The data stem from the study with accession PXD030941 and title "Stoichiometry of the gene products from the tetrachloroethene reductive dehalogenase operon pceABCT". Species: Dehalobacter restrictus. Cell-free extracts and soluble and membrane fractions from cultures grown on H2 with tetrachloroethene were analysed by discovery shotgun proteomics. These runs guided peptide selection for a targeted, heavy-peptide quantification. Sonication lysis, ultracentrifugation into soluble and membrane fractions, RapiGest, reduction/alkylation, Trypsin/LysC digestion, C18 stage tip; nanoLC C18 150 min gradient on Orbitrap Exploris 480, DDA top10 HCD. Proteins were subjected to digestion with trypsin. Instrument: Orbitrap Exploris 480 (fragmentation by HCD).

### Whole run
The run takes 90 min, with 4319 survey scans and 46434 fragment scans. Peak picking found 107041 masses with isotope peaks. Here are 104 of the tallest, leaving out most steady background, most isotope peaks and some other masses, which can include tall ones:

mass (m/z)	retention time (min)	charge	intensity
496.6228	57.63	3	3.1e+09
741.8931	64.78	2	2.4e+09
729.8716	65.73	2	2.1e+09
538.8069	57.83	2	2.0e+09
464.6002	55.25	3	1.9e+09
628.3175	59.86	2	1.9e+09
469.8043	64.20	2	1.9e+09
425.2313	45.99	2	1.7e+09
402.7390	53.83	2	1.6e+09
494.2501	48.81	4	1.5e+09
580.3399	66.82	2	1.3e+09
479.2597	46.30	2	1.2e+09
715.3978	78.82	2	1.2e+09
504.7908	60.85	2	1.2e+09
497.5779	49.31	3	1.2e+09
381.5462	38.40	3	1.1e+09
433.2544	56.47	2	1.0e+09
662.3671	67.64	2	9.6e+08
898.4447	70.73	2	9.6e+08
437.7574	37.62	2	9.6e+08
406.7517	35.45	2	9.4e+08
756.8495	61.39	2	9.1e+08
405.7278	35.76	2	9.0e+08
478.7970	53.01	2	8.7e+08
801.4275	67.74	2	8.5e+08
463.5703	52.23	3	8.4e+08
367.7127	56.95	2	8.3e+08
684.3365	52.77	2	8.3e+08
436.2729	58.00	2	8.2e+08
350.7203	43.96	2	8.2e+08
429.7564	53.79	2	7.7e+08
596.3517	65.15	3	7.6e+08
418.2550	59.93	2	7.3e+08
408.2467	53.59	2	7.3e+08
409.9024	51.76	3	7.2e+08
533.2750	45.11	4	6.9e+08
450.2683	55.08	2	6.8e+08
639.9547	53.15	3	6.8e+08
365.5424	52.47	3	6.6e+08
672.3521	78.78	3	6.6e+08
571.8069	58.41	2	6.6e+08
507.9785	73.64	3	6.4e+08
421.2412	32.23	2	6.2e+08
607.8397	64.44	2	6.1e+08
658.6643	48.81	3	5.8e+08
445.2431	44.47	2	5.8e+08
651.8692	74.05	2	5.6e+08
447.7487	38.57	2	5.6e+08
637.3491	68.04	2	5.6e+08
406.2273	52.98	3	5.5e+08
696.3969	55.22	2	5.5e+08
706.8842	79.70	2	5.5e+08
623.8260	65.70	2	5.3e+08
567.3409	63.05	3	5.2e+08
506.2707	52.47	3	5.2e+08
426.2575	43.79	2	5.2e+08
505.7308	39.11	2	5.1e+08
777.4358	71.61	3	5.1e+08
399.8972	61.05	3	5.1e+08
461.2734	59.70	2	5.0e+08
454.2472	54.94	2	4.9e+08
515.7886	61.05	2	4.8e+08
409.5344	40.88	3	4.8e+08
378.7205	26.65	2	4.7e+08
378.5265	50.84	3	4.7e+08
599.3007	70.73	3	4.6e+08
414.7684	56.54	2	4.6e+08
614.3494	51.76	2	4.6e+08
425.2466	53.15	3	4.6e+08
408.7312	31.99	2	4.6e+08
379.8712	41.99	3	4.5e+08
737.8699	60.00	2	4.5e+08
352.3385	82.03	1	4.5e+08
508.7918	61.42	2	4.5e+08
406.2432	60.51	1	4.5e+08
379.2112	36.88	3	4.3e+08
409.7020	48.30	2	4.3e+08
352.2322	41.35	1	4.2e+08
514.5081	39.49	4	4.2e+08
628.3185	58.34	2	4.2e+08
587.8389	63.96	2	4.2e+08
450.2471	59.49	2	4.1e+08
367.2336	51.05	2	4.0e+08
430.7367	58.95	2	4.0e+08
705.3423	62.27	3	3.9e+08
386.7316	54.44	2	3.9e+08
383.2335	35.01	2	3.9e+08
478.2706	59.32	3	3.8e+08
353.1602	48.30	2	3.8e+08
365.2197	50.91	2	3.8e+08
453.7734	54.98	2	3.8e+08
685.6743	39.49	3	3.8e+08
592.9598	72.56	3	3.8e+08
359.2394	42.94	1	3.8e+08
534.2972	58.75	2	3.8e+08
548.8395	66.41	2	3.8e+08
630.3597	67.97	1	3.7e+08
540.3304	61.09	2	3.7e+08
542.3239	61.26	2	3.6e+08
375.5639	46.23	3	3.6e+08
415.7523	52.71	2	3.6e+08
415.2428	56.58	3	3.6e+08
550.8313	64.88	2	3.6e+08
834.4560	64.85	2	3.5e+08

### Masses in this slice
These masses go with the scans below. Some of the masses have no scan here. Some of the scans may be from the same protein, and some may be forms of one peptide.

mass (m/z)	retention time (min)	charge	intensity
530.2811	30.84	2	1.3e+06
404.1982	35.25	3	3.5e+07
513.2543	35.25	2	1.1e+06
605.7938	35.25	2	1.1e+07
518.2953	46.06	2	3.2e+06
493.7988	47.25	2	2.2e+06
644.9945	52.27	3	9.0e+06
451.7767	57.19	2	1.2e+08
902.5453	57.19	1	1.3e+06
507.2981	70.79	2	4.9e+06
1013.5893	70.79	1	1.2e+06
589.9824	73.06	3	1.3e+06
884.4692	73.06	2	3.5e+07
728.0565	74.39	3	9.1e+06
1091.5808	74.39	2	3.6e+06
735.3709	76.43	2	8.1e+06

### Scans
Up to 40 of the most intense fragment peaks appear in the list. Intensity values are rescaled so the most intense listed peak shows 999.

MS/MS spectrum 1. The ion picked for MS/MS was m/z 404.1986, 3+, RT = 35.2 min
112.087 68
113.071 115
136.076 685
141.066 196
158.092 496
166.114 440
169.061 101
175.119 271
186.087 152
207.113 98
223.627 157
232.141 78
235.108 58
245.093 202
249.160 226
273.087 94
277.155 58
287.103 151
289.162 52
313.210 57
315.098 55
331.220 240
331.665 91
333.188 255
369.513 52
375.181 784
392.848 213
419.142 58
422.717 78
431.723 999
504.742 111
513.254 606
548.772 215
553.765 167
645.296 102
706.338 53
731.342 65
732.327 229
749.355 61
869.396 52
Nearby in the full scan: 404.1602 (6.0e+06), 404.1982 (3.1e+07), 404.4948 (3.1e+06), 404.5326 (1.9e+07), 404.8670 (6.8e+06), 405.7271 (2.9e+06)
Identified fragments: 175.12 y1 +R; 331.22 y2 +R; 166.11 y2++; 223.63 y3++ +D; 331.67 y5++ +SE; 749.36 y6 +S; 375.18 y6++; 431.72 y7++ +L; 513.25 y8++ +Y; 548.77 y9++ +A; 186.09 b2 +NA; 313.21 y2-H2O; 645.30 y5-NH3; 731.34 y6-H2O; 732.33 y6-NH3; 422.72 y7-H2O++; 504.74 y8-NH3++; 169.06 b2-NH3; 158.09 a2; 207.11 internal-AY-CO; 235.11 internal-AY; 249.16 internal-YL-CO; 277.16 internal-YL; 419.14 internal-SSED; 112.09 Imm-R-NH3; 136.08 Imm-Y
Peptide call: NAYLSSEDRR - 99%

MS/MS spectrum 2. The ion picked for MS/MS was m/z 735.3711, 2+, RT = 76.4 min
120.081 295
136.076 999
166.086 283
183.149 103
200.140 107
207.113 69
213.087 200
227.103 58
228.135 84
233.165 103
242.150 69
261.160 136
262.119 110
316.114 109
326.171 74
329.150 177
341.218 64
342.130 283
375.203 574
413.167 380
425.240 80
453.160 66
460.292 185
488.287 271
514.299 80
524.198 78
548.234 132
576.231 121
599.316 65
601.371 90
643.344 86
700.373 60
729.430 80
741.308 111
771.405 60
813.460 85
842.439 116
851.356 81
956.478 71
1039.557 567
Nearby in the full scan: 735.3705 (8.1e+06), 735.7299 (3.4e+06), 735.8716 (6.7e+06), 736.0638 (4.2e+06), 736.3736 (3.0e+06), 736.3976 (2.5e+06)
Identified fragments: 166.09 y1 +F; 329.15 y2 +Y; 741.31 y6; 261.16 b2 +LF; 375.20 b3 +N; 488.29 b4 +I; 601.37 b5 +I; 729.43 b6 +Q; 851.36 y7-H2O; 233.17 a2; 460.29 a4; 200.14 internal-NI-CO; 213.09 internal-PD; 228.14 internal-NI; 242.15 internal-IQ; 262.12 internal-FN; 316.11 internal-DEA; 341.22 internal-NII; 342.13 internal-PDE; 413.17 internal-PDEA; 576.23 internal-PDEAY; 120.08 Imm-F; 136.08 Imm-Y
Peptide call: LFNIIQPDEAYF - 99%

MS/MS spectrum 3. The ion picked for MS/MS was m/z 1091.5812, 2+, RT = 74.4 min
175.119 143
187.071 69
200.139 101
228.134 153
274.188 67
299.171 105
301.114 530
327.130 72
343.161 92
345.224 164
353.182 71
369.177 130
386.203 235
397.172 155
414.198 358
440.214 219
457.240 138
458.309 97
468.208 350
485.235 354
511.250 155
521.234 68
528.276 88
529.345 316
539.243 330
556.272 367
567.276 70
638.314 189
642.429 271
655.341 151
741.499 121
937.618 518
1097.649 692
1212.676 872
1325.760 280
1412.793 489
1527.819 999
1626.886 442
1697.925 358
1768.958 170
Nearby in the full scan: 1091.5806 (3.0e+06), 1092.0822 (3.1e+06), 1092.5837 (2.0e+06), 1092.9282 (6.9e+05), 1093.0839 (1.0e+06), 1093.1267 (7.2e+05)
Identified fragments: 175.12 y1 +R; 274.19 y2 +V; 345.22 y3 +A; 458.31 y4 +L; 529.35 y5 +A; 642.43 y6 +I; 741.50 y7 +V; 937.62 y9 +PV; 1097.65 y10 +C[+57.0215]; 1212.68 y11 +D; 1325.76 y12 +I; 1412.79 y13 +S; 1527.82 y14 +D; 1626.89 y15 +V; 1697.93 y16 +A; 1768.96 y17 +A; 187.07 b2 +AD; 301.11 b3 +N; 414.20 b4 +L; 485.24 b5 +A; 556.27 b6 +A; 655.34 b7 +V; 397.17 b4-NH3; 468.21 b5-NH3; 539.24 b6-NH3; 638.31 b7-NH3; 386.20 a4; 457.24 a5; 528.28 a6; 200.14 internal-NL-CO; 228.13 internal-NL; 299.17 internal-NLA; 343.16 internal-DNL
Peptide call: ADNLAAVDSIDC[+57.0215]PVVIALAVR - 99%

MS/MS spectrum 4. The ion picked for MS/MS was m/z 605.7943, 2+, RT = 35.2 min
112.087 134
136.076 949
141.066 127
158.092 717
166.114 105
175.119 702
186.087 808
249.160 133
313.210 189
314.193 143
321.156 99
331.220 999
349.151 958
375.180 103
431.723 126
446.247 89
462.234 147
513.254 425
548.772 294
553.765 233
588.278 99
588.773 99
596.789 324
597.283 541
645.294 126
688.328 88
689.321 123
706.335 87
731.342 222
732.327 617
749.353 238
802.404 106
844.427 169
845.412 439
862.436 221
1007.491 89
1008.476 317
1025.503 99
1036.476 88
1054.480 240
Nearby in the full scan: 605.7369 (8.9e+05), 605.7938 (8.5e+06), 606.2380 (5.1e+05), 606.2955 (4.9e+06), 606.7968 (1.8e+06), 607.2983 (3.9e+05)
Same neutral mass as scan 1, in a different charge state and at about the same time. Recurring here: that scan's b2, y1, y2, y6, y6++, y7++, y8++ and y9++.
Identified fragments: 175.12 y1 +R; 331.22 y2 +R; 446.25 y3 +D; 749.35 y6 +SSE; 375.18 y6++; 862.44 y7 +L; 431.72 y7++; 1025.50 y8 +Y; 513.25 y8++; 548.77 y9++ +A; 186.09 b2 +NA; 349.15 b3 +Y; 462.23 b4 +L; 1036.48 b9; 313.21 y2-H2O; 314.19 y2-NH3; 645.29 y5-NH3; 731.34 y6-H2O; 732.33 y6-NH3; 844.43 y7-H2O; 845.41 y7-NH3; 1007.49 y8-H2O; 1008.48 y8-NH3; 158.09 a2; 321.16 a3; 596.79 precursor-H2O++; 597.28 precursor-NH3++; 112.09 Imm-R-NH3; 136.08 Imm-Y
Peptide call: NAYLSSEDRR - 99%

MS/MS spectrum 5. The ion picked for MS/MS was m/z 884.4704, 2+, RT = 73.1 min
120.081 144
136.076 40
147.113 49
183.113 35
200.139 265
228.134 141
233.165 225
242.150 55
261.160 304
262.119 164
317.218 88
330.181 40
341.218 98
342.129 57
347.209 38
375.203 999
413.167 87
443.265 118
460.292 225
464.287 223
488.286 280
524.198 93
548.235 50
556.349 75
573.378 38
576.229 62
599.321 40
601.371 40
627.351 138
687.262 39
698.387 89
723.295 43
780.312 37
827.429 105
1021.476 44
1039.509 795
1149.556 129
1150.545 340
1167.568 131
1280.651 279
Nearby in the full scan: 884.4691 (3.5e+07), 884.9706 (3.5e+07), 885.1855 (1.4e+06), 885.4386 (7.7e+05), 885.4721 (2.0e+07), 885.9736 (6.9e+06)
Against scan 2, this peptide measures about 298.20 Da heavier. Recurring here: scan 2's b2, b3, b4 and b5. Shifted by that mass: that scan's y1 to 464.29 (y4 here), y2 to 627.35 (y5 here), y6 to 1039.51 (y9 here).
Identified fragments: 147.11 y1 +K; 317.22 y3 +GL; 464.29 y4 +F; 627.35 y5 +Y; 698.39 y6 +A; 827.43 y7 +E; 1039.51 y9 +PD; 1167.57 y10 +Q; 1280.65 y11 +I; 261.16 b2 +LF; 375.20 b3 +N; 488.29 b4 +I; 601.37 b5 +I; 1149.56 y10-H2O; 1150.55 y10-NH3; 233.17 a2; 347.21 a3; 460.29 a4; 573.38 a5; 200.14 internal-NI-CO; 228.13 internal-NI; 242.15 internal-IQ; 262.12 internal-FN; 341.22 internal-NII; 342.13 internal-PDE; 413.17 internal-PDEA; 576.23 internal-PDEAY; 723.30 internal-PDEAYF; 120.08 Imm-F; 136.08 Imm-Y
Peptide call: LFNIIQPDEAYFGLK - 99%

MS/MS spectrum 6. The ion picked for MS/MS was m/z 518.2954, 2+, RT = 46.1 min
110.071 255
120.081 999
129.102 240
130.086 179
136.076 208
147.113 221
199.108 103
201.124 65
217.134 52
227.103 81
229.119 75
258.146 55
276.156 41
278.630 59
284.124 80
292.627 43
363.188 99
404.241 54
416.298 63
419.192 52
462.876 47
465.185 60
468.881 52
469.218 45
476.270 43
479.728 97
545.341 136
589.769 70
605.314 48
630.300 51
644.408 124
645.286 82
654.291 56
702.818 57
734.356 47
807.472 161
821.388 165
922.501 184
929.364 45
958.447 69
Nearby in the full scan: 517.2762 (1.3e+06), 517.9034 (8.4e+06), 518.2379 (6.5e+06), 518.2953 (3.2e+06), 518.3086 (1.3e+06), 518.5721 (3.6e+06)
Identified fragments: 147.11 y1 +K; 416.30 y3 +IR; 545.34 y4 +E; 644.41 y5 +V; 807.47 y6 +Y; 404.24 y6++; 922.50 y7 +D; 229.12 b2 +ID; 129.10 y1-H2O; 130.09 y1-NH3; 201.12 a2; 136.08 Imm-Y
Peptide call: IDYVEIRK - 98%

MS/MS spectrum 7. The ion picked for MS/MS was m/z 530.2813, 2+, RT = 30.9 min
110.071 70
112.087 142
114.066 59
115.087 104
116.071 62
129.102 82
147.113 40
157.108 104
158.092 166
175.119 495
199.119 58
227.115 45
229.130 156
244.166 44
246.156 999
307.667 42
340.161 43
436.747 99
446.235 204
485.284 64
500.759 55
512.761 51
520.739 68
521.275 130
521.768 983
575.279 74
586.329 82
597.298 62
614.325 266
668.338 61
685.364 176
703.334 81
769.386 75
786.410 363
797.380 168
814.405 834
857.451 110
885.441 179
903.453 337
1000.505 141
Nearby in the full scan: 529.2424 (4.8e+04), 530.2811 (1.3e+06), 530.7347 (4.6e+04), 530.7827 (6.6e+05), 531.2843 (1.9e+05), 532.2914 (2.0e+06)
Identified fragments: 175.12 y1 +R; 246.16 y2 +A; 446.24 y4 +AE; 575.28 y5 +E; 703.33 y6 +Q; 903.45 y8 +SL; 485.28 b4; 614.33 b5 +E; 307.67 b5++; 685.36 b6 +A; 814.41 b7 +E; 885.44 b8 +A; 157.11 y1-H2O; 158.09 y1-NH3; 229.13 y2-NH3; 227.12 b2-NH3; 597.30 b5-NH3; 668.34 b6-NH3; 797.38 b7-NH3; 586.33 a5; 786.41 a7; 857.45 a8; 521.28 precursor-H2O++; 521.77 precursor-NH3++; 112.09 Imm-R-NH3
Peptide call: RSLQEAEAR - 99%

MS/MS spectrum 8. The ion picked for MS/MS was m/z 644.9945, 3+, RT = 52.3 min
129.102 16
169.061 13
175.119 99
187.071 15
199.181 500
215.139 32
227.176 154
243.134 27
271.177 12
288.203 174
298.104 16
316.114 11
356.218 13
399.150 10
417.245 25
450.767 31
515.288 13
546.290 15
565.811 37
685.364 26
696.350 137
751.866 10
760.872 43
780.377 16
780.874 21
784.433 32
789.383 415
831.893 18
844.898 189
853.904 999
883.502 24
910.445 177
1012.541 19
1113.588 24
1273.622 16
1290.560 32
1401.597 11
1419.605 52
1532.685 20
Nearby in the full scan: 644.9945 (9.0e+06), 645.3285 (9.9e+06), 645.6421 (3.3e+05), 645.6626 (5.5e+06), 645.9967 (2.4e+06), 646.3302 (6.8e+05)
Identified fragments: 175.12 y1 +R; 288.20 y2 +I; 417.25 y3 +E; 546.29 y4 +E; 450.77 y7++ +VVR; 515.29 y8++ +E; 565.81 y9++ +T; 696.35 y11++ +TC[+57.0215]; 760.87 y12++ +E; 789.38 y13++ +G; 853.90 y14++ +E; 910.45 y15++ +I; 227.18 b2 +II; 356.22 b3 +E; 271.18 y2-NH3; 685.36 y5-NH3; 784.43 y6-NH3; 883.50 y7-NH3; 1012.54 y8-NH3; 1113.59 y9-NH3; 1273.62 y10-NH3; 751.87 y12-H2O++; 780.38 y13-H2O++; 780.87 y13-NH3++; 844.90 y14-H2O++; 199.18 a2; 169.06 internal-EG-H2O; 187.07 internal-EG; 215.14 internal-IE-CO; 243.13 internal-IE; 298.10 internal-EGE-H2O; 316.11 internal-EGE
Peptide call: IIEGETC[+57.0215]TEVVREEIR - 99%

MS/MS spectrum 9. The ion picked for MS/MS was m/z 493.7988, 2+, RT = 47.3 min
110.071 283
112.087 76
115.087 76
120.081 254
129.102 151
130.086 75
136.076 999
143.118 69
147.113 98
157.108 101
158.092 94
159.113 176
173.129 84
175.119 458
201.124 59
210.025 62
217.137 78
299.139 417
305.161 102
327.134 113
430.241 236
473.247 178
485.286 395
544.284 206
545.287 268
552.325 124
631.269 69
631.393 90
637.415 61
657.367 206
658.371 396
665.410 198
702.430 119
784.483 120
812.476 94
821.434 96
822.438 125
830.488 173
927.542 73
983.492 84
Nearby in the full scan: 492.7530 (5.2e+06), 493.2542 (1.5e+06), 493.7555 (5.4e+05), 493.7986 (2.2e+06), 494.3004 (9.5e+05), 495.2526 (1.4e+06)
Identified fragments: 175.12 y1 +R; 631.39 y5; 702.43 y6 +A; 830.49 y7 +Q; 552.33 b5; 665.41 b6 +L; 812.48 b7 +F; 157.11 y1-H2O; 158.09 y1-NH3; 305.16 y2-NH3; 637.42 a6; 784.48 a7; 485.29 precursor-NH3++; 112.09 Imm-R-NH3; 120.08 Imm-F
Peptide call: RQAPVLFR - 99%

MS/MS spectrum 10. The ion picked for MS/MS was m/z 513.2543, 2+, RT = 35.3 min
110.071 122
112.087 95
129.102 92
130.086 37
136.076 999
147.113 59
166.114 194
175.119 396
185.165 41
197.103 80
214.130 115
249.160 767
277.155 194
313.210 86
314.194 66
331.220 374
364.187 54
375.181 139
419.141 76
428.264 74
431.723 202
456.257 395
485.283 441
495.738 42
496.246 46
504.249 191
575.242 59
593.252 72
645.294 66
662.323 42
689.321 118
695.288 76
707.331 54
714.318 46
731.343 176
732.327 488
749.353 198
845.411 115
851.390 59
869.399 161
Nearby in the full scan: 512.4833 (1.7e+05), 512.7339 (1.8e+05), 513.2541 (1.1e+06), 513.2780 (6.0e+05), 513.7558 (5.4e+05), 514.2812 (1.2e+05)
Against scan 1, this peptide measures about 185.08 Da lighter. The two peak together, so the shorter may have broken off the longer in the ion source. The peaks in common include that scan's y1, y2, y6, y6++ and y7++.
Identified fragments: 175.12 y1 +R; 331.22 y2 +R; 662.32 y5 +SED; 749.35 y6 +S; 375.18 y6++; 431.72 y7++ +L; 277.16 b2 +YL; 364.19 b3 +S; 695.29 b6 +SED; 851.39 b7 +R; 313.21 y2-H2O; 314.19 y2-NH3; 645.29 y5-NH3; 731.34 y6-H2O; 732.33 y6-NH3; 845.41 y7-NH3; 249.16 a2; 504.25 precursor-H2O++; 419.14 internal-SSED; 112.09 Imm-R-NH3; 136.08 Imm-Y
Peptide call: YLSSEDRR - 99%

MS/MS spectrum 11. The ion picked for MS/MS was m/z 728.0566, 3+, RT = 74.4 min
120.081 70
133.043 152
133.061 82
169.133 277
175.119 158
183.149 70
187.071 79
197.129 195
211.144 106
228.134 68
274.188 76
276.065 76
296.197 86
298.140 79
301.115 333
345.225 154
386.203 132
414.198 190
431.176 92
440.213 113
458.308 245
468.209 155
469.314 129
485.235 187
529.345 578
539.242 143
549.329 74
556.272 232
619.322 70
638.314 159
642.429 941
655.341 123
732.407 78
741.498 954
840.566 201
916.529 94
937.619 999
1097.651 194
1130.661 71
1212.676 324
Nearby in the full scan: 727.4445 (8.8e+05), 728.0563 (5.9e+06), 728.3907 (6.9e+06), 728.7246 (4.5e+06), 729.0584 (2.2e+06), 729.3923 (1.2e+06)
Same neutral mass as scan 3, in a different charge state and at about the same time. Recurring here: that scan's y3, y4, y5, y6, y7, y9, y10 and y11.
Identified fragments: 175.12 y1 +R; 274.19 y2 +V; 345.23 y3 +A; 458.31 y4 +L; 529.35 y5 +A; 642.43 y6 +I; 741.50 y7 +V; 840.57 y8 +V; 937.62 y9 +P; 469.31 y9++; 1097.65 y10 +C[+57.0215]; 549.33 y10++; 1212.68 y11 +D; 187.07 b2 +AD; 301.12 b3 +N; 414.20 b4 +L; 485.24 b5 +A; 556.27 b6 +A; 655.34 b7 +V; 468.21 b5-NH3; 539.24 b6-NH3; 638.31 b7-NH3; 386.20 a4; 169.13 internal-PV-CO; 197.13 internal-PV; 228.13 internal-NL; 276.07 internal-DC[+57.0215]; 296.20 internal-PVV; 431.18 internal-DSID; 133.04 Imm-C(cam)
Peptide call: ADNLAAVDSIDC[+57.0215]PVVIALAVR - 99%

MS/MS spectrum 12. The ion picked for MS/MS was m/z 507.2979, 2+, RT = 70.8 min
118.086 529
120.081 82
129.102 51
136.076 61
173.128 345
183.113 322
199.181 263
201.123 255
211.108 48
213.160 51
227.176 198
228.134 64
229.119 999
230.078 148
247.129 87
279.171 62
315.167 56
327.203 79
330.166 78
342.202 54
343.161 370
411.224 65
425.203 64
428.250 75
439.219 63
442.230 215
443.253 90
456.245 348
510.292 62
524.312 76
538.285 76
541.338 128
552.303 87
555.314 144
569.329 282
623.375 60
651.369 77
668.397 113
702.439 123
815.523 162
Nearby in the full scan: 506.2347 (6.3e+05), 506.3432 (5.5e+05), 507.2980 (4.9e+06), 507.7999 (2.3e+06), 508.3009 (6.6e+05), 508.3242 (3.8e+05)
Identified fragments: 118.09 y1 +V; 247.13 y2 +E; 227.18 b2 +LI; 342.20 b3 +D; 456.25 b4 +N; 569.33 b5 +I; 668.40 b6 +V; 229.12 y2-H2O; 439.22 b4-NH3; 552.30 b5-NH3; 651.37 b6-NH3; 199.18 a2; 428.25 a4; 541.34 a5; 213.16 internal-IV; 228.13 internal-NI; 230.08 internal-DN; 327.20 internal-NIV; 343.16 internal-IDN; 442.23 internal-DNIV
Peptide call: LIDNIVVEV - 95%

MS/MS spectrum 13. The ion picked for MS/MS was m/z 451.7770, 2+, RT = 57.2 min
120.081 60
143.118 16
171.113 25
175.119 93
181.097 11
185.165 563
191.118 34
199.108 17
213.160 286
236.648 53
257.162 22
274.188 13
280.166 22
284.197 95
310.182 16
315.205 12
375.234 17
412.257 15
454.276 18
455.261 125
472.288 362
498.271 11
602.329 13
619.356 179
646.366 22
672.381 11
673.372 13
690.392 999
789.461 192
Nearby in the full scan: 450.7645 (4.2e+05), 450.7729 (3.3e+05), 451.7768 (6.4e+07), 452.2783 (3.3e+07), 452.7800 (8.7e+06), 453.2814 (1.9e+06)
Identified fragments: 175.12 y1 +R; 274.19 y2 +V; 375.23 y3 +T; 472.29 y4 +P; 236.65 y4++; 619.36 y5 +F; 310.18 y5++; 690.39 y6 +A; 789.46 y7 +V; 213.16 b2 +IV; 284.20 b3 +A; 257.16 y2-NH3; 454.28 y4-H2O; 455.26 y4-NH3; 602.33 y5-NH3; 672.38 y6-H2O; 673.37 y6-NH3; 185.17 a2; 143.12 internal-VA-CO; 171.11 internal-VA; 181.10 internal-PT-H2O; 199.11 internal-PT; 120.08 Imm-F
Peptide call: IVAFPTVR - 99%

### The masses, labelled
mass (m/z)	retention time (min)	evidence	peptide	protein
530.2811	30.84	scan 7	RSLQEAEAR	panC
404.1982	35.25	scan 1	NAYLSSEDRR	panC
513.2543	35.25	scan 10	YLSSEDRR	panC
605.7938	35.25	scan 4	NAYLSSEDRR	panC
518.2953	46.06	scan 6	IDYVEIRK	panC
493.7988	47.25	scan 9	RQAPVLFR	panC
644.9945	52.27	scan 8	IIEGETC[+57.0215]TEVVREEIR	panC
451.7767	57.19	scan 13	IVAFPTVR	panC
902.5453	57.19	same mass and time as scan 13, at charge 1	IVAFPTVR	panC
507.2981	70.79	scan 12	LIDNIVVEV	panC
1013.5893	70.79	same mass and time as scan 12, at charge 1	LIDNIVVEV	panC
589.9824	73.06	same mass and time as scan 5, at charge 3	LFNIIQPDEAYFGLK	panC
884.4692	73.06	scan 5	LFNIIQPDEAYFGLK	panC
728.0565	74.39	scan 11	ADNLAAVDSIDC[+57.0215]PVVIALAVR	panC
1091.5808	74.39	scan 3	ADNLAAVDSIDC[+57.0215]PVVIALAVR	panC
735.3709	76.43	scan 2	LFNIIQPDEAYF	panC

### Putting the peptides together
- Scans 1, 2, 3, 4, 5, 6, 7, 8, 9, 10, 11, 12 and 13: 11 peptides of Pantothenate synthetase (panC, A0A857DFI1). These scans cover residues 141-155, 176-183, 194-234, 245-273 and 279-287 of its 287 residues.